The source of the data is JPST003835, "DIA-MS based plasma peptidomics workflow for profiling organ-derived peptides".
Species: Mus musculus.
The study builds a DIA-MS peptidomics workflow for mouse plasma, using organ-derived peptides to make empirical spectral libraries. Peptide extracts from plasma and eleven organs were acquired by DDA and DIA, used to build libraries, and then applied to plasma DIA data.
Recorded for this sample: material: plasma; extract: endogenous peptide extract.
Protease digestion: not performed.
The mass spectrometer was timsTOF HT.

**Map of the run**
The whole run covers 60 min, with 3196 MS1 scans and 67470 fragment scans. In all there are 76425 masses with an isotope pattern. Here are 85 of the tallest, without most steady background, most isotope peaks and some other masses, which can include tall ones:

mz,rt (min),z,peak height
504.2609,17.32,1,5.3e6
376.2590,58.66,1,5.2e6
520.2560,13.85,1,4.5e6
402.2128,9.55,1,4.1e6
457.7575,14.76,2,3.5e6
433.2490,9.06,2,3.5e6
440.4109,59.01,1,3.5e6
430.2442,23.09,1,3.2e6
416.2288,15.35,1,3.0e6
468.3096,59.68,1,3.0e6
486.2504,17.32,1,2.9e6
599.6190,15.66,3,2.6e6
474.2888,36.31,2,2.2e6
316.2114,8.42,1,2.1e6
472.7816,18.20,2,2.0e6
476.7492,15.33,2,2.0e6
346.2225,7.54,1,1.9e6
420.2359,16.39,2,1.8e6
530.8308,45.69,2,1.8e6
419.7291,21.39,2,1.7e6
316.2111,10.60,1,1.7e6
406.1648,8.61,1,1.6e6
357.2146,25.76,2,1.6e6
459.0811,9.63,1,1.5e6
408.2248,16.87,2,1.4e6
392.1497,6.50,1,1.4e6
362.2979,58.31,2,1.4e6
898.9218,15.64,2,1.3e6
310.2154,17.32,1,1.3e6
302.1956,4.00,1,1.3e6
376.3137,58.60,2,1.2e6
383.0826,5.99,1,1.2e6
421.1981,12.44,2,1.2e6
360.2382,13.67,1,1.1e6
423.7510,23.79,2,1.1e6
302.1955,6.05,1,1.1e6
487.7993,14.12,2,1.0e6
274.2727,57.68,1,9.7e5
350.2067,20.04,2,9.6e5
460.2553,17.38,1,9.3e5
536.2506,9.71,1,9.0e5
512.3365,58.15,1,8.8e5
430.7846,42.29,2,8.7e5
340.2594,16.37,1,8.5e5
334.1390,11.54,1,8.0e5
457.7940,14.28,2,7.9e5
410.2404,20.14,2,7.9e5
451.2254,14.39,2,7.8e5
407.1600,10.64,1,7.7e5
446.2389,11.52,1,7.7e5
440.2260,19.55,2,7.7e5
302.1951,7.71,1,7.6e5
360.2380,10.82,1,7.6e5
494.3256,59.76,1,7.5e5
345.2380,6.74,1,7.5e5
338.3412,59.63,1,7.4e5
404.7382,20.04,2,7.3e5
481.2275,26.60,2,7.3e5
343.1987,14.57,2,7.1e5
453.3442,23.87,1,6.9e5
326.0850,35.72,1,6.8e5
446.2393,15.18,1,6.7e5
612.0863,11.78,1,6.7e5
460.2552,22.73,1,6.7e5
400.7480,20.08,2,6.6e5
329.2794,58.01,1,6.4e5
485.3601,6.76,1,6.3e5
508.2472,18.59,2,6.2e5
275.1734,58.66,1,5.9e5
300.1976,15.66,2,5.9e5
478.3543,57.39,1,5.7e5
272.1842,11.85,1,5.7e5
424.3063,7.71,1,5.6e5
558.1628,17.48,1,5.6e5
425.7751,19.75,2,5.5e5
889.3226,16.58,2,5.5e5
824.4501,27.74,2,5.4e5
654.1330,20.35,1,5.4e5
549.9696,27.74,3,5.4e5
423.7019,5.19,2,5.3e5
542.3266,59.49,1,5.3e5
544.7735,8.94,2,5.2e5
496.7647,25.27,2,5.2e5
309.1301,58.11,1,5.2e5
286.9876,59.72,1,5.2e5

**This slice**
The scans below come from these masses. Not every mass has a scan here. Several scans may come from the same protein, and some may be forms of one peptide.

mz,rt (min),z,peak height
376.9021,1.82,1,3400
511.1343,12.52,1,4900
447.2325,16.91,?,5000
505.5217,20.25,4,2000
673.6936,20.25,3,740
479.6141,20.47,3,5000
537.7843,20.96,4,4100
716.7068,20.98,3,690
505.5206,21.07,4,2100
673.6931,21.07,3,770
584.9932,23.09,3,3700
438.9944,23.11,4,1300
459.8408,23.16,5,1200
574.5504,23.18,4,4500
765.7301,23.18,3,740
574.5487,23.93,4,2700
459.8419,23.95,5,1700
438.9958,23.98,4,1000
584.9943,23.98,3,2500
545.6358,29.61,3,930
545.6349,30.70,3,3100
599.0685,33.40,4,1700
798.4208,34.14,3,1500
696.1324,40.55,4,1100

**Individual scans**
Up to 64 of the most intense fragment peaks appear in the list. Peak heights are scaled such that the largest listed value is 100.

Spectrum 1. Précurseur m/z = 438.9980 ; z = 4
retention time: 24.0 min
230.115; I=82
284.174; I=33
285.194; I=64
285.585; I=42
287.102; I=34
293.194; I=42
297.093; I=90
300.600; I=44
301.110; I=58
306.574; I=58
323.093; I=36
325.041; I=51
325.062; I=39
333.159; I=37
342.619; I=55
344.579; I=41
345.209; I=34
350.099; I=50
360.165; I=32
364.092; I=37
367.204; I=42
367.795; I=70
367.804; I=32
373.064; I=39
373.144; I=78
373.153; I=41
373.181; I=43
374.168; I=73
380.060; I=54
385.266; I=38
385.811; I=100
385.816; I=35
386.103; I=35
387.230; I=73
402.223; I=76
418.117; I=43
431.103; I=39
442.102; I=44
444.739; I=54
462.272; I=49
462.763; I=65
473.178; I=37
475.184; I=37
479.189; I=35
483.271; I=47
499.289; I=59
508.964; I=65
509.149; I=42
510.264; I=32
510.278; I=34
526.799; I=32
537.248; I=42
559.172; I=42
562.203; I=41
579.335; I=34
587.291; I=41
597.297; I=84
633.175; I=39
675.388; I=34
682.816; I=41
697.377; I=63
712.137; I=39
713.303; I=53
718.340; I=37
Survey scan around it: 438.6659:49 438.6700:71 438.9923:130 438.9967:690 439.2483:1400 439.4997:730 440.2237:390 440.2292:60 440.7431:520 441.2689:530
Best candidate: TQSPIFVGKVVDPTHK
Certainty: very likely
Other possibilities: n/a
From: Alpha-1-antitrypsin 1-4 (Serpina1d, Q00897) (or a close relative)
Peak assignments: 597.297 (y5); 230.115 (b2); 462.272 (y8++); 367.204 (y3-H2O); 284.174 (y2); 510.264 (b5-NH3)

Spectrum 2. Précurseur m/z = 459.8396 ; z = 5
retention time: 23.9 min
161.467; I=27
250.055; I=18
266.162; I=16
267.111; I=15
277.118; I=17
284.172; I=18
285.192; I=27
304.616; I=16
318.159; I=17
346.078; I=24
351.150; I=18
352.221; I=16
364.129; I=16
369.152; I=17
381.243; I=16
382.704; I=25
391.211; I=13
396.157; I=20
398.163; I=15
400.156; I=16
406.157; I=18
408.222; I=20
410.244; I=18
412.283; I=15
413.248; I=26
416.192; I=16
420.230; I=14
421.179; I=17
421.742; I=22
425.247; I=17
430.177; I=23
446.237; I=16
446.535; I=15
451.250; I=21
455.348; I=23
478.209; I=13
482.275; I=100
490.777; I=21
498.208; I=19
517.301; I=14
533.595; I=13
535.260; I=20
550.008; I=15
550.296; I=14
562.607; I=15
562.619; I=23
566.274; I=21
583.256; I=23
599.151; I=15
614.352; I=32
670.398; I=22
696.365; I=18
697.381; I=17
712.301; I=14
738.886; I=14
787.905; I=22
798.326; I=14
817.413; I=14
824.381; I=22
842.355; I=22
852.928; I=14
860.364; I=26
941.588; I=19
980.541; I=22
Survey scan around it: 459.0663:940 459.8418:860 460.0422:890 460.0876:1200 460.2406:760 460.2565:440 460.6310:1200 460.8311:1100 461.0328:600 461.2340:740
Best candidate: FEEHTQSPIFVGKVVDPTHK
Certainty: very likely
Other possibilities: n/a
From: Alpha-1-antitrypsin 1-4 (Serpina1d, Q00897) (or a close relative)
Peak assignments: 482.275 (y4); 285.192 (internal VGK); 430.177 (b7++); 670.398 (y12++); 980.541 (y9); 490.777 (y9++); 535.260 (b9++); 284.172 (y2); 406.157 (b3); 696.365 (y6); 421.179 (b7-H2O++); 277.118 (b2); 266.162 (y2-H2O)

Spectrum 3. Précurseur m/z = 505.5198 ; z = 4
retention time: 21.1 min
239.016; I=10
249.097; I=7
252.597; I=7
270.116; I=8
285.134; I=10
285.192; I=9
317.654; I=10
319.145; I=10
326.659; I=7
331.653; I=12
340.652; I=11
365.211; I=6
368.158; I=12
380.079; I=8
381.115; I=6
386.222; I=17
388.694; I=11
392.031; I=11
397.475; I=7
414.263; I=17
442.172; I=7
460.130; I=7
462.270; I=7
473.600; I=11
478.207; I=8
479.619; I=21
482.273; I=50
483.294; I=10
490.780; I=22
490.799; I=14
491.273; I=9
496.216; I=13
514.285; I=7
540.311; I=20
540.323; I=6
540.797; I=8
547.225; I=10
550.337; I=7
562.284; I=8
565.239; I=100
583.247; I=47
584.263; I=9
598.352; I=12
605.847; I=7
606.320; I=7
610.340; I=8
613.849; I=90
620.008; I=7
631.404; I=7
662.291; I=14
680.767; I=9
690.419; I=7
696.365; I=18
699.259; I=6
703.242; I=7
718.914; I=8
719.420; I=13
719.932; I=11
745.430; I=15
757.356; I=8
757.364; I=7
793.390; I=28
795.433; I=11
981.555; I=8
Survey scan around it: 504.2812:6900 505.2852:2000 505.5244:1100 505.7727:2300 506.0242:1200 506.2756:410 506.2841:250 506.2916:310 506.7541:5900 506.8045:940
Compared with scan 2, this peptide measures about 276.11 Da lighter. The peaks in common include that scan's y4, y6 and y9++.
Best candidate: EHTQSPIFVGKVVDPTHK
Certainty: near certain
Other possibilities: n/a
From: Alpha-1-antitrypsin 1-4 (Serpina1d, Q00897) (or a close relative)
Peak assignments: 565.239 (b5-H2O); 613.849 (y11++); 482.273 (y4); 583.247 (b5); 793.390 (b7); 490.780 (y9++); 479.619 (y13+++); 540.311 (y10++); 696.365 (y6); 662.291 (b6-H2O); 719.420 (y13++ isotope); 496.216 (b4); 331.653 (b6-H2O++); 368.158 (b3); 340.652 (b6++); 795.433 (y7); 285.192 (internal VGK); 718.914 (y13++); 478.207 (b4-H2O); 249.097 (b2-H2O); 462.270 (y8++)

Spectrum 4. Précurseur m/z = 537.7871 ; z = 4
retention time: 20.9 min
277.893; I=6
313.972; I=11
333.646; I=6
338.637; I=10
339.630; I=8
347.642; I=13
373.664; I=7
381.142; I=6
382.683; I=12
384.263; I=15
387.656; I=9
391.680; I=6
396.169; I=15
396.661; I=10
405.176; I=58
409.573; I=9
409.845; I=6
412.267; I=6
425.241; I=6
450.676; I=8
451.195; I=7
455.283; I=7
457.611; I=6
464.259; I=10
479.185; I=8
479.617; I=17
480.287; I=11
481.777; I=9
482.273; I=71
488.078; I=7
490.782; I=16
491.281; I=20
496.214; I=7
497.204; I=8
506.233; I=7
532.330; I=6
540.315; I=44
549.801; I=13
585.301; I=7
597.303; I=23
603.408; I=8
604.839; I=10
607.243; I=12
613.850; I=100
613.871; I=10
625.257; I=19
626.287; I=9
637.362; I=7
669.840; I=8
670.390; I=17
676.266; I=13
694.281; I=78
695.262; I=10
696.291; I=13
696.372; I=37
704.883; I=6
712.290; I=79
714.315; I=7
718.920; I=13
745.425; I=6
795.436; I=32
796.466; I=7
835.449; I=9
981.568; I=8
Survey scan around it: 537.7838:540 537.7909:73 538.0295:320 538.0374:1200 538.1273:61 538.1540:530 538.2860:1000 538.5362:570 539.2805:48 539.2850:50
Compared with scan 3, the neutral mass is about 129.07 Da heavier. Shared peaks include that scan's y4, y6, y7, y9++, y10++, y11++, y13++ and y13+++. Moved by the same mass, divided by the ion's charge: that scan's b6++ to 405.176 (b7++ here).
Best candidate: EEHTQSPIFVGKVVDPTHK
Certainty: near certain
Other possibilities: n/a
From: Alpha-1-antitrypsin 1-4 (Serpina1d, Q00897) (or a close relative)
Peak assignments: 613.850 (y11++); 712.290 (b6); 694.281 (b6-H2O); 482.273 (y4); 405.176 (b7++); 540.315 (y10++); 696.372 (y6); 795.436 (y7); 597.303 (y5); 625.257 (b5); 670.390 (y12++); 479.617 (y13+++); 490.782 (y9++); 384.263 (internal VGKV); 396.169 (b7-H2O++); 347.642 (b6-H2O++); 718.920 (y13++); 607.243 (b5-H2O); 695.262 (b6-NH3); 396.661 (b7-NH3++); 604.839 (y11-H2O++); 464.259 (y4-H2O); 481.777 (y9-H2O++); 409.573 (y11+++); 497.204 (b4); 479.185 (b4-H2O); 496.214 (internal EHTQ); 451.195 (internal DPTH)

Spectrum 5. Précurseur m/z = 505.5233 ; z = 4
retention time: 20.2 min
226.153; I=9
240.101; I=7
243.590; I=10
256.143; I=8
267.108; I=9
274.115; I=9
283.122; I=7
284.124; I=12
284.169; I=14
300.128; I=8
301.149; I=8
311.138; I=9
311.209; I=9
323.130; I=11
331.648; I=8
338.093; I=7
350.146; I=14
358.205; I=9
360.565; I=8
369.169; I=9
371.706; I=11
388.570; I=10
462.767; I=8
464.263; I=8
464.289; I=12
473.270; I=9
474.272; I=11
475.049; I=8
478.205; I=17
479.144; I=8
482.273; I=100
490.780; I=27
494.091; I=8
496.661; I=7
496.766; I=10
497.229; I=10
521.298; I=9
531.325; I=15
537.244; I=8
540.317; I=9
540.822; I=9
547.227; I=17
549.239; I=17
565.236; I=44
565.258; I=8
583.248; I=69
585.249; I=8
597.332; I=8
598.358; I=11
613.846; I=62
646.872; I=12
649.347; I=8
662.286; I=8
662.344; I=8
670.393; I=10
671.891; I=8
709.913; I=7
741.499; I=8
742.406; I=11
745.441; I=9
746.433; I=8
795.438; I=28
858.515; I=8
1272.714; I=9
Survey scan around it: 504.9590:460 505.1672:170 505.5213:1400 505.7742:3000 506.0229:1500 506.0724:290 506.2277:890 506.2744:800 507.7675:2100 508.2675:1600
Same precursor as scan 3. The peaks in common include that scan's b5, y4, y7, y9++, y10++ and y11++.
Best candidate: EHTQSPIFVGKVVDPTHK
Certainty: near certain
Other possibilities: n/a
From: Alpha-1-antitrypsin 1-4 (Serpina1d, Q00897) (or a close relative)
Peak assignments: 482.273 (y4); 583.248 (b5); 613.846 (y11++); 565.236 (b5-H2O); 795.438 (y7); 490.780 (y9++); 478.205 (b4-H2O); 284.169 (y2); 350.146 (b3-H2O); 670.393 (y12++); 540.822 (y10++ isotope); 267.108 (b2); 540.317 (y10++); 331.648 (b6-H2O++); 464.263 (y4-H2O); 662.286 (b6-H2O); 709.913 (y13-H2O++); 240.101 (b4-NH3++); 283.122 (b5-H2O++)

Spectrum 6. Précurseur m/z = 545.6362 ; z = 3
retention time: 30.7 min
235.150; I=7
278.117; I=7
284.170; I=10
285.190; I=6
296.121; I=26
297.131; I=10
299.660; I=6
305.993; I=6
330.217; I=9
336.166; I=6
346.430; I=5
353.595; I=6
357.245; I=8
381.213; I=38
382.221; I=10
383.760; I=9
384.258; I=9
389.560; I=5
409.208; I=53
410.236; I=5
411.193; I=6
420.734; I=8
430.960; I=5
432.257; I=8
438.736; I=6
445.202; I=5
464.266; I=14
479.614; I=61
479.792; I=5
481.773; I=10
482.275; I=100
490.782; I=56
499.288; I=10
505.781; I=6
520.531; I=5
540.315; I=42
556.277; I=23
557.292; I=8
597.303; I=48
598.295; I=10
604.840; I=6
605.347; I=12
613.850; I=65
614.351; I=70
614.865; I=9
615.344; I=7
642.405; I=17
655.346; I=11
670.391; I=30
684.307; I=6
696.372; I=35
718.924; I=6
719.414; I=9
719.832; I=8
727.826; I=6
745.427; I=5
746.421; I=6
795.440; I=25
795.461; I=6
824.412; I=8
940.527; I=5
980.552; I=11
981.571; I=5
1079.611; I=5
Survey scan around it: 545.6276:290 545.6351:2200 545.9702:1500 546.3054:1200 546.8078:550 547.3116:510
Best candidate: [-17.0265]-QSPIFVGKVVDPTHK
Certainty: toss-up
Other possibilities: [-17.0265]-QSPLFVGKVVDPTHK (toss-up)
These differ only by I and L, which have the same mass.
From: Alpha-1-antitrypsin 1-4 (Serpina1d, Q00897) (or a close relative)
Peak assignments, taking the likeliest candidate: 482.275 (y4); 614.351 (y11++ isotope); 613.850 (y11++); 479.614 (y13+++); 490.782 (y9++); 409.208 (b4); 597.303 (y5); 540.315 (y10++); 381.213 (a4); 696.372 (y6); 670.391 (y12++); 296.121 (b3); 795.440 (y7); 556.277 (b5); 464.266 (y4-H2O); 655.346 (b6); 980.552 (y9); 481.773 (y9-H2O++); 284.170 (y2); 384.258 (internal VGKV); 420.734 (b8++); 278.117 (b3-H2O); 285.190 (internal VGK); 718.924 (y13++); 336.166 (internal PTH); 604.840 (y11-H2O++); 1079.611 (y10)

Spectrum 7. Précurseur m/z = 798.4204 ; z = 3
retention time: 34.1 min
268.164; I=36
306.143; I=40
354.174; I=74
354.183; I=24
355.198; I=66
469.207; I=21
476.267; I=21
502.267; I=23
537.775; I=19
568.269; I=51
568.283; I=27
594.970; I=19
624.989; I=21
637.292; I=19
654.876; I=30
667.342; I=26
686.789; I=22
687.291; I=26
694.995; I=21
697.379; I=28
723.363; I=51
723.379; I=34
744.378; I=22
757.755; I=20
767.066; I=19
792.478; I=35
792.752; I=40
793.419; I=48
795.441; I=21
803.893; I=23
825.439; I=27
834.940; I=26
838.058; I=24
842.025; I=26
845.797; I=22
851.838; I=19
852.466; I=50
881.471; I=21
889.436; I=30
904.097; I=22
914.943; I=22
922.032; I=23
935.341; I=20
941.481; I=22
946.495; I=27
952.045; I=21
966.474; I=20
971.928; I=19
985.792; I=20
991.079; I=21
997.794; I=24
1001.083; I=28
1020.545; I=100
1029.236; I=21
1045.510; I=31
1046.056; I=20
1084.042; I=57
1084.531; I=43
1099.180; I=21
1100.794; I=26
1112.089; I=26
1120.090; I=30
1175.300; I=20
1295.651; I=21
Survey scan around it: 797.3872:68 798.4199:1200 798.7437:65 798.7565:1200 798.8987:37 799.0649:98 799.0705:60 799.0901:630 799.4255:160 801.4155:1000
Best candidate: IIFEEHTQSPIFVGKVVDPTH
Certainty: toss-up
Other possibilities: IIFEEHTQSPLFVGKVVDPTH (toss-up)
These differ only by I and L, which have the same mass.
From: Alpha-1-antitrypsin 1-4 (Serpina1d, Q00897) (or a close relative)
Peak assignments, taking the likeliest candidate: 1020.545 (b18++); 354.174 (y3); 1084.042 (y19++); 568.269 (y5); 852.466 (y8); 792.752 (parent-NH3+++); 654.876 (y12++); 667.342 (y6); 469.207 (y4); 476.267 (y9++); 881.471 (y16++); 1295.651 (b11); 795.441 (y7)

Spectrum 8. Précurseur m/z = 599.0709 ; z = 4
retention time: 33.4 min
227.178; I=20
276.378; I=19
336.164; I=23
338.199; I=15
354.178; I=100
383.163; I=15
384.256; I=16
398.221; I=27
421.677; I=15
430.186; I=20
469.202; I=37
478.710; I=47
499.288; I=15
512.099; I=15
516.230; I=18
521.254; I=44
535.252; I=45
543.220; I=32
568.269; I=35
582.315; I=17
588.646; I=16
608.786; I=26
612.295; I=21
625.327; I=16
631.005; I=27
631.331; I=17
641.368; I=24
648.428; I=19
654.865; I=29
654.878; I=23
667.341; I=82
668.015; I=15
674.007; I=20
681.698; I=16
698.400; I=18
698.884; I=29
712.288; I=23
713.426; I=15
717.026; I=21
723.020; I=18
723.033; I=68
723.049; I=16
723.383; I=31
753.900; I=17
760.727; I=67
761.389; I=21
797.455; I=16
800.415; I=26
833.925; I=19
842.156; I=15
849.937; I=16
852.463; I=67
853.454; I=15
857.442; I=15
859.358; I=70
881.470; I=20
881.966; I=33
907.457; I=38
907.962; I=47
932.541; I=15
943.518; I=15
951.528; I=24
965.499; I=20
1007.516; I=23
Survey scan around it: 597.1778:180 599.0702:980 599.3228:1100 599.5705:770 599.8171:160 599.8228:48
Best candidate: IIFEEHTQSPIFVGKVVDPTH
Certainty: toss-up
Other possibilities: IIFEEHTQSPLFVGKVVDPTH (toss-up)
These differ only by I and L, which have the same mass.
From: Alpha-1-antitrypsin 1-4 (Serpina1d, Q00897) (or a close relative)
Peak assignments, taking the likeliest candidate: 354.178 (y3); 667.341 (y6); 723.033 (y19+++); 760.727 (y20+++); 852.463 (y8); 469.202 (y4); 568.269 (y5); 881.966 (y16++ isotope); 543.220 (internal FEEH); 654.865 (y12++); 631.005 (y17+++); 398.221 (y7++); 951.528 (y9); 336.164 (y3-H2O); 227.178 (b2); 881.470 (y16++); 674.007 (y18+++); 753.900 (y14-NH3++)

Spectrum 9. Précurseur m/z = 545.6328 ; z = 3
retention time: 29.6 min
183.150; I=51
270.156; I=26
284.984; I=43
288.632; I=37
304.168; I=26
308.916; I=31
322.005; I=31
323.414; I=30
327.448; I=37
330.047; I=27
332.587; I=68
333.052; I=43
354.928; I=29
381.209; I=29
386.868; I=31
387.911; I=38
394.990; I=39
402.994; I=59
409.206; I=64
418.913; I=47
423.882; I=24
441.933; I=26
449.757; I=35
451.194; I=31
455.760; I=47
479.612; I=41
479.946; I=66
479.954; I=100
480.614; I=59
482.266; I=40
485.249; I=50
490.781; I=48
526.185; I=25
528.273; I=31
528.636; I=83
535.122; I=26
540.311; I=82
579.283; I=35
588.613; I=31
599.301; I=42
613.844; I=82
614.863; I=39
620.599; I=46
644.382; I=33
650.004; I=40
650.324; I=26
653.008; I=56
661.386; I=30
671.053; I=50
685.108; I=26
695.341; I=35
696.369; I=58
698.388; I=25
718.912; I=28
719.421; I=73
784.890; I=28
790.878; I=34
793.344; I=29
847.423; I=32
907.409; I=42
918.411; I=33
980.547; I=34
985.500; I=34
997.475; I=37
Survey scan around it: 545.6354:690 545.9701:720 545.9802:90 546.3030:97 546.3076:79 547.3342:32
Best candidate: [-17.0265]-QSPIFVGKVVDPTHK
Certainty: toss-up
Other possibilities: [-17.0265]-QSPLFVGKVVDPTHK (toss-up)
These differ only by I and L, which have the same mass.
From: Alpha-1-antitrypsin 1-4 (Serpina1d, Q00897) (or a close relative)
Peak assignments, taking the likeliest candidate: 540.311 (y10++); 613.844 (y11++); 479.946 (y13+++ isotope); 409.206 (b4); 696.369 (y6); 490.781 (y9++); 479.612 (y13+++); 482.266 (y4); 579.283 (y5-H2O); 695.341 (b7-NH3); 980.547 (y9); 451.194 (internal DPTH); 661.386 (y12-H2O++); 381.209 (a4); 718.912 (y13++)

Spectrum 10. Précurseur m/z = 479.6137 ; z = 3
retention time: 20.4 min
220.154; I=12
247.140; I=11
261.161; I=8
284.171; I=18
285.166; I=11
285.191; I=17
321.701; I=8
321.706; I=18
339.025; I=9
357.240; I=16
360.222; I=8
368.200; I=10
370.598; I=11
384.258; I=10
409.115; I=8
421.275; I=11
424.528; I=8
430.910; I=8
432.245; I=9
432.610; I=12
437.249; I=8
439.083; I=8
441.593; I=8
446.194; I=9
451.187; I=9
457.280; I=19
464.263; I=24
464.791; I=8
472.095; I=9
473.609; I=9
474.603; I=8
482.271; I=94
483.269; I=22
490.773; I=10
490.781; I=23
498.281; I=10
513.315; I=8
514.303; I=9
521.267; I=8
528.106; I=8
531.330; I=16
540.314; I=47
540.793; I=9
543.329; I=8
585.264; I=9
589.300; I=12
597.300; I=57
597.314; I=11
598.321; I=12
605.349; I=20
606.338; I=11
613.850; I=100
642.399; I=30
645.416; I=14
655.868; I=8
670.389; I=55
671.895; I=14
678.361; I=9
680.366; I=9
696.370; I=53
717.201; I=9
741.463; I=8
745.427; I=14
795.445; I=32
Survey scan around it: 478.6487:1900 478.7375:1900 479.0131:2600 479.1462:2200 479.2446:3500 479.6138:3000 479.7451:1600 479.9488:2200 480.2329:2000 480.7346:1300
Best candidate: PIFVGKVVDPTHK
Certainty: toss-up
Other possibilities: PLFVGKVVDPTHK (toss-up)
These differ only by I and L, which have the same mass.
From: Alpha-1-antitrypsin 1-4 (Serpina1d, Q00897) (or a close relative)
Peak assignments, taking the likeliest candidate: 613.850 (y11++); 482.271 (y4); 597.300 (y5); 670.389 (y12++); 696.370 (y6); 540.314 (y10++); 795.445 (y7); 642.399 (b6); 464.263 (y4-H2O); 490.781 (y9++); 457.280 (b4); 284.171 (y2); 285.191 (internal VGK); 384.258 (internal VGKV); 473.609 (parent-H2O+++); 514.303 (b5); 678.361 (y6-H2O); 261.161 (internal IF); 321.701 (b6++); 741.463 (b7)

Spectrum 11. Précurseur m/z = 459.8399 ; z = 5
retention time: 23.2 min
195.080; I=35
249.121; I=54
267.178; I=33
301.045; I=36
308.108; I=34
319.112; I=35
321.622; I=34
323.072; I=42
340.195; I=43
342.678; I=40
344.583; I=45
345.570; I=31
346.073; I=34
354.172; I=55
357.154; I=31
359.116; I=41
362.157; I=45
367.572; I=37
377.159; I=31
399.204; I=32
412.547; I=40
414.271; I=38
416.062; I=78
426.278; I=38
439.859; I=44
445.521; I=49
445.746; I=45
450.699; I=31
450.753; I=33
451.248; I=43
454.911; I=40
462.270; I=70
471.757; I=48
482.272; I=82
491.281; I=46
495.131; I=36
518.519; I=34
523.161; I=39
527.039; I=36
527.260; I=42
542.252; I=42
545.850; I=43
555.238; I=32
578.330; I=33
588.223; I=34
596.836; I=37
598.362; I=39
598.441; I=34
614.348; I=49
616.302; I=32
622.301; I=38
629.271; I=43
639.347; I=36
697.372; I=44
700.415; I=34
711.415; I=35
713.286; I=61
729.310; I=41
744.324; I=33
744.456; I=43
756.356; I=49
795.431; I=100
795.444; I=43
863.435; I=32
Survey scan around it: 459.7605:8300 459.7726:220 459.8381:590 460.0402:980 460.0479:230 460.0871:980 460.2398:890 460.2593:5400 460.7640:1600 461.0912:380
Compared with scan 3, this peptide measures about 276.11 Da heavier. Recurring here: that scan's y4, y7 and y8++.
Best candidate: FEEHTQSPIFVGKVVDPTHK
Certainty: toss-up
Other possibilities: n/a
From: Alpha-1-antitrypsin 1-4 (Serpina1d, Q00897) (or a close relative), if the peptide is right
Peak assignments: 795.431 (y7); 482.272 (y4); 462.270 (y8++); 249.121 (a2)

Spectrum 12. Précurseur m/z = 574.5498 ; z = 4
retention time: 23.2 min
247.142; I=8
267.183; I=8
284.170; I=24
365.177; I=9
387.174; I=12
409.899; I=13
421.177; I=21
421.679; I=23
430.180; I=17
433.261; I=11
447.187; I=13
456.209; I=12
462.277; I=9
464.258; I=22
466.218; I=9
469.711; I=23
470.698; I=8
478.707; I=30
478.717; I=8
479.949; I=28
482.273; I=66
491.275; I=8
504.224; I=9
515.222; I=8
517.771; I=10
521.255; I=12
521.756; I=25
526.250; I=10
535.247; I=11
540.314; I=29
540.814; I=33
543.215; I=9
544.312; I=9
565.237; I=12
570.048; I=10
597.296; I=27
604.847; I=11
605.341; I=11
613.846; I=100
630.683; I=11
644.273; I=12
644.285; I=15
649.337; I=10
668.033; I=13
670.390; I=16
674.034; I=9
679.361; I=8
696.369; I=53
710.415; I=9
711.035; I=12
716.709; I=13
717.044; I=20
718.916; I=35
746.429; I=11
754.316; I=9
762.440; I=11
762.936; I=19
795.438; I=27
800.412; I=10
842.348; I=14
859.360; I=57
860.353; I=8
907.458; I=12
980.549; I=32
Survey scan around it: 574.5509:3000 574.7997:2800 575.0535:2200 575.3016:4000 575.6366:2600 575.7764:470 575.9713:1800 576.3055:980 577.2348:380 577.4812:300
Same neutral mass as scan 2, in a different charge state. Recurring here: that scan's b7++, b9++, y2, y4, y6, y9 and y12++.
Best candidate: FEEHTQSPIFVGKVVDPTHK
Certainty: near certain
Other possibilities: n/a
From: Alpha-1-antitrypsin 1-4 (Serpina1d, Q00897) (or a close relative)
Peak assignments: 613.846 (y11++); 482.273 (y4); 859.360 (b7); 696.369 (y6); 718.916 (y13++); 540.814 (y10++ isotope); 980.549 (y9); 478.707 (b8++); 540.314 (y10++); 795.438 (y7); 597.296 (y5); 284.170 (y2); 469.711 (b8-H2O++); 464.258 (y4-H2O); 421.177 (b7-H2O++); 717.044 (y19+++ isotope); 762.936 (y14++ isotope); 430.180 (b7++); 670.390 (y12++); 842.348 (b7-NH3); 716.709 (y19+++); 644.273 (b5); 907.458 (b16++); 604.847 (y11-H2O++); 605.341 (y11-NH3++); 762.440 (y14++); 630.683 (y17+++); 535.247 (b9++); 800.412 (b14++); 570.048 (parent-H2O++++); 526.250 (b9-H2O++); 462.277 (y8++); 710.415 (y13-NH3++); 543.215 (b4); 754.316 (b6-H2O); 247.142 (internal FV); 515.222 (a4)

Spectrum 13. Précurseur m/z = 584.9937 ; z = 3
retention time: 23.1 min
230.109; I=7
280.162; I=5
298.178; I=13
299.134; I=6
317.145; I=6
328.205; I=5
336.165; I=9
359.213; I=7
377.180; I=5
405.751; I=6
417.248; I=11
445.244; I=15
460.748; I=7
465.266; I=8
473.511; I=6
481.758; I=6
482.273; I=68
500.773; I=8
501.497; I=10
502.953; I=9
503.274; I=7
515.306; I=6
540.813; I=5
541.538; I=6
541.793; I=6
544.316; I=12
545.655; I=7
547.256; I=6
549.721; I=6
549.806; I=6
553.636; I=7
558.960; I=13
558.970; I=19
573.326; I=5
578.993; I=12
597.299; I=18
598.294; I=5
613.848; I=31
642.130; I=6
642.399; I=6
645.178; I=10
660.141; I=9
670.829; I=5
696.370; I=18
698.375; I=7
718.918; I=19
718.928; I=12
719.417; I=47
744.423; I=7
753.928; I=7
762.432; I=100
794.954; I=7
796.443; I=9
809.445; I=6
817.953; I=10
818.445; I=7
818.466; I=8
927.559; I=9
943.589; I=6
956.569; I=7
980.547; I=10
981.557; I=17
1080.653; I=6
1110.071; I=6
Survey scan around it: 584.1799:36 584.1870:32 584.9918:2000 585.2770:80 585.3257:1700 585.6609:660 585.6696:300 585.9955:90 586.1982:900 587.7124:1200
Compared with scan 3, this peptide measures about 266.09 Da lighter. Recurring here: scan 3's y4, y6, y11++ and y13++.
Best candidate: TQSPIFVGKVVDPTHK
Certainty: very likely
Other possibilities: n/a
From: Alpha-1-antitrypsin 1-4 (Serpina1d, Q00897) (or a close relative)
Peak assignments: 762.432 (y14++); 482.273 (y4); 613.848 (y11++); 718.918 (y13++); 696.370 (y6); 597.299 (y5); 445.244 (internal SPIF); 298.178 (internal SPI); 578.993 (parent-H2O+++); 417.248 (internal IFVG); 980.547 (y9); 817.953 (y15-NH3++); 336.165 (internal PTH); 230.109 (b2); 753.928 (y14-NH3++); 642.399 (internal PIFVGK); 299.134 (b3-H2O); 317.145 (b3)

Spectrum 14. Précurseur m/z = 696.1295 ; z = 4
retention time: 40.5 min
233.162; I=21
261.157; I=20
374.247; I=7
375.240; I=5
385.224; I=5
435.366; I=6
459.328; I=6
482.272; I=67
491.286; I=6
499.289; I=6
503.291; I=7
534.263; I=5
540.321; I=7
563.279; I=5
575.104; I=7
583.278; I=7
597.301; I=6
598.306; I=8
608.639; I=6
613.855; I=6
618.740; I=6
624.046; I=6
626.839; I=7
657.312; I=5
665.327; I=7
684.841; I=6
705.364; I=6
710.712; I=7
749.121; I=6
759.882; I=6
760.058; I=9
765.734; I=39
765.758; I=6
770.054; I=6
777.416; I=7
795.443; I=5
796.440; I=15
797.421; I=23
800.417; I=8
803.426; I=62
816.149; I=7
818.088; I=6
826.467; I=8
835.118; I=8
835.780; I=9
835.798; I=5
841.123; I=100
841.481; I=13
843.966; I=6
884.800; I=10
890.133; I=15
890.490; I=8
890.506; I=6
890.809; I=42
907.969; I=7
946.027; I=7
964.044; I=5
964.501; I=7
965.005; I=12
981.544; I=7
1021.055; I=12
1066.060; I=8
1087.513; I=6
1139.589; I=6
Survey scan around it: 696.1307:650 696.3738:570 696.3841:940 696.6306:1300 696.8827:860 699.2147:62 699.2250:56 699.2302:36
Against scan 12, the neutral mass is about 486.32 Da heavier. Recurring here: scan 12's y4, y5, y7, y10++ and y11++.
Best candidate: LFIIFEEHTQSPIFVGKVVDPTHK
Certainty: very likely
Other possibilities: n/a
From: Alpha-1-antitrypsin 1-4 (Serpina1d, Q00897) (or a close relative)
Peak assignments: 841.123 (y22+++); 482.272 (y4); 803.426 (y21+++); 765.734 (y20+++); 233.162 (a2); 261.157 (b2); 890.133 (y23+++); 826.467 (y15++); 1066.060 (y19-NH3++); 374.247 (b3); 540.321 (y10++); 503.291 (internal IIFE); 777.416 (y7-H2O); 613.855 (y11++); 597.301 (y5); 1139.589 (y20-NH3++); 795.443 (y7); 385.224 (y3)

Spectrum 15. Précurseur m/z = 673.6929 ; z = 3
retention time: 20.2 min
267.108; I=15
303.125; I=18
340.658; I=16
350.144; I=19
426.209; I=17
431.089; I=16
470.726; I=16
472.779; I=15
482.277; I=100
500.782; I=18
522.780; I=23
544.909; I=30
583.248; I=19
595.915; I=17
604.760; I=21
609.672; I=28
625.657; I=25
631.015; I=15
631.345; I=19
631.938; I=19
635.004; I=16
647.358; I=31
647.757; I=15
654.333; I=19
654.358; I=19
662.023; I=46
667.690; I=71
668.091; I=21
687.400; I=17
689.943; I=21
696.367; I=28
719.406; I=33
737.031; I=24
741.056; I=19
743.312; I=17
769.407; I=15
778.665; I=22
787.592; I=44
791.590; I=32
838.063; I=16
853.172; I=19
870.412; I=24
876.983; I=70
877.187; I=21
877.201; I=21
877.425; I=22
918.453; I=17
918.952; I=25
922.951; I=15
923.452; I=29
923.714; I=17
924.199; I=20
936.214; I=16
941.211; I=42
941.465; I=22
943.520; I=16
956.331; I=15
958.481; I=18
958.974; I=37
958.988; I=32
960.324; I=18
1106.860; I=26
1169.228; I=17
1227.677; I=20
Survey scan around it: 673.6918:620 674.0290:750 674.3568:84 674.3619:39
The same neutral mass as scan 3, in a different charge state. Shared peaks include scan 3's b5, b6++, y4 and y6.
Best candidate: EHTQSPIFVGKVVDPTHK
Certainty: very likely
Other possibilities: n/a
From: Alpha-1-antitrypsin 1-4 (Serpina1d, Q00897) (or a close relative)
Peak assignments: 482.277 (y4); 667.690 (parent-H2O+++); 876.983 (y16++); 696.367 (y6); 583.248 (b5); 350.144 (b3-H2O); 340.658 (b6++); 470.726 (b8++); 267.108 (b2); 769.407 (b14++)

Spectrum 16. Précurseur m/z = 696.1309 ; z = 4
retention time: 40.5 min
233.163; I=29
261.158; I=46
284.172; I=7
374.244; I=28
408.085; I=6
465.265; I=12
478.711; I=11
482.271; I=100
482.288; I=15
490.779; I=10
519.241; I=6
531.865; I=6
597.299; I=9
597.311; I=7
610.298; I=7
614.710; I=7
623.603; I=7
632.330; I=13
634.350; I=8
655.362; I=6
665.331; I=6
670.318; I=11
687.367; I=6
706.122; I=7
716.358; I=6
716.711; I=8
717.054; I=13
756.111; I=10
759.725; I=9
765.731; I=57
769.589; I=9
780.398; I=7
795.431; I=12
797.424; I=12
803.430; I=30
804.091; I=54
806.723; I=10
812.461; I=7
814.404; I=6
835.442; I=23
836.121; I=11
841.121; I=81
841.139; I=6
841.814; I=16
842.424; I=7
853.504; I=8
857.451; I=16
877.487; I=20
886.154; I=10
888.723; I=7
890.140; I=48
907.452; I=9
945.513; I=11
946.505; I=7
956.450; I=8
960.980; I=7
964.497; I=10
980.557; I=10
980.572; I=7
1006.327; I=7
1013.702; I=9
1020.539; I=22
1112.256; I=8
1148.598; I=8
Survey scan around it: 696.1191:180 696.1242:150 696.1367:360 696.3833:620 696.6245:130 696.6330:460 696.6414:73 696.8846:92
The same precursor as scan 14 and at about the same time. Shared peaks include scan 14's b3, y4, y5, y7, y20+++, y21+++, y22+++ and y23+++.
Best candidate: LFIIFEEHTQSPIFVGKVVDPTHK
Certainty: very likely
Other possibilities: n/a
From: Alpha-1-antitrypsin 1-4 (Serpina1d, Q00897) (or a close relative)
Peak assignments: 482.271 (y4); 841.121 (y22+++); 765.731 (y20+++); 890.140 (y23+++); 261.158 (b2); 803.430 (y21+++); 233.163 (a2); 374.244 (b3); 795.431 (y7); 945.513 (y17++); 980.557 (y9); 490.779 (y9++); 597.299 (y5); 716.711 (y19+++); 284.172 (y2)

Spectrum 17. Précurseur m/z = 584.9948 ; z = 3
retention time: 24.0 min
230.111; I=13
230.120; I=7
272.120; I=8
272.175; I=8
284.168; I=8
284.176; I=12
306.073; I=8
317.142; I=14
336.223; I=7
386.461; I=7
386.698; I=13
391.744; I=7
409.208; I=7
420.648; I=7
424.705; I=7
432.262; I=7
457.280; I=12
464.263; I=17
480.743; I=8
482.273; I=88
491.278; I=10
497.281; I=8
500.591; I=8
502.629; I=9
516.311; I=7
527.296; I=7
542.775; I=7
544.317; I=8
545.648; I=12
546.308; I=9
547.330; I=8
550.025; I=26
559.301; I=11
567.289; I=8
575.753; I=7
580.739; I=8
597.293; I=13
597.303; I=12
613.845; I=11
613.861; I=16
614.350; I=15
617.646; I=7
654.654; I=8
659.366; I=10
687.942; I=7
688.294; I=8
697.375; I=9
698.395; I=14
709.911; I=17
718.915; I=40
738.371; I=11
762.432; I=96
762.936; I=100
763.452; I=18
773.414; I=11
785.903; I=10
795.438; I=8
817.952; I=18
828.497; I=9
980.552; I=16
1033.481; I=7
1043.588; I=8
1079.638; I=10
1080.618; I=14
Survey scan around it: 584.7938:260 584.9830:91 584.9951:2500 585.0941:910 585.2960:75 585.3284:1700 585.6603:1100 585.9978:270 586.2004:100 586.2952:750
Same neutral mass as scan 1, in a different charge state and at about the same time. The peaks in common include scan 1's b2, y2 and y5.
Best candidate: TQSPIFVGKVVDPTHK
Certainty: near certain
Other possibilities: n/a
From: Alpha-1-antitrypsin 1-4 (Serpina1d, Q00897) (or a close relative)
Peak assignments: 762.936 (y14++ isotope); 762.432 (y14++); 482.273 (y4); 718.915 (y13++); 817.952 (y15-NH3++); 464.263 (y4-H2O); 709.911 (y13-H2O++); 980.552 (y9); 614.350 (y11++ isotope); 317.142 (b3); 230.111 (b2); 457.280 (internal PIFV); 597.303 (y5); 613.845 (y11++); 773.414 (b7); 1079.638 (y10); 284.168 (y2); 795.438 (y7); 432.262 (internal FVGK)

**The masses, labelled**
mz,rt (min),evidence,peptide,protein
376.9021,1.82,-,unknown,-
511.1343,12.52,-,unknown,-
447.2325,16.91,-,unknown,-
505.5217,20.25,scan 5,EHTQSPIFVGKVVDPTHK,Serpina1d (or a close relative)
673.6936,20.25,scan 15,EHTQSPIFVGKVVDPTHK,Serpina1d (or a close relative)
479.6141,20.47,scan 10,PIFVGKVVDPTHK (I or L uncertain),Serpina1d (or a close relative)
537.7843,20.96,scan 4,EEHTQSPIFVGKVVDPTHK,Serpina1d (or a close relative)
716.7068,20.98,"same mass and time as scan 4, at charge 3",EEHTQSPIFVGKVVDPTHK,Serpina1d (or a close relative)
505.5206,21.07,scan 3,EHTQSPIFVGKVVDPTHK,Serpina1d (or a close relative)
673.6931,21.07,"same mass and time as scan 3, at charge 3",EHTQSPIFVGKVVDPTHK,Serpina1d (or a close relative)
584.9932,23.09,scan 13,TQSPIFVGKVVDPTHK,Serpina1d (or a close relative)
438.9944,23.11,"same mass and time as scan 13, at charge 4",TQSPIFVGKVVDPTHK,Serpina1d (or a close relative)
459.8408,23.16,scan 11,FEEHTQSPIFVGKVVDPTHK (uncertain),"Serpina1d (or a close relative), if the peptide is right"
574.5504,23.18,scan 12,FEEHTQSPIFVGKVVDPTHK,Serpina1d (or a close relative)
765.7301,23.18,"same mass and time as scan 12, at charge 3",FEEHTQSPIFVGKVVDPTHK,Serpina1d (or a close relative)
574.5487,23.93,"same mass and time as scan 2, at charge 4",FEEHTQSPIFVGKVVDPTHK,Serpina1d (or a close relative)
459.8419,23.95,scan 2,FEEHTQSPIFVGKVVDPTHK,Serpina1d (or a close relative)
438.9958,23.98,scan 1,TQSPIFVGKVVDPTHK,Serpina1d (or a close relative)
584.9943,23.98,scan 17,TQSPIFVGKVVDPTHK,Serpina1d (or a close relative)
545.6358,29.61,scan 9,[-17.0265]-QSPIFVGKVVDPTHK (I or L uncertain),Serpina1d (or a close relative)
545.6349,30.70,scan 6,[-17.0265]-QSPIFVGKVVDPTHK (I or L uncertain),Serpina1d (or a close relative)
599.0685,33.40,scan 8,IIFEEHTQSPIFVGKVVDPTH (I or L uncertain),Serpina1d (or a close relative)
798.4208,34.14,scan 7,IIFEEHTQSPIFVGKVVDPTH (I or L uncertain),Serpina1d (or a close relative)
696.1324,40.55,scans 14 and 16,LFIIFEEHTQSPIFVGKVVDPTHK,Serpina1d (or a close relative)

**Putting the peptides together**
- Scans 1, 2, 3, 4, 5, 6, 7, 8, 9, 10, 12, 13, 14, 15, 16 and 17: 8 peptides of Alpha-1-antitrypsin 1-4 (Serpina1d, Q00897). These scans cover residues 390-413 of its 413 residues. Each could also come from a close relative. Scan 11 may belong here too.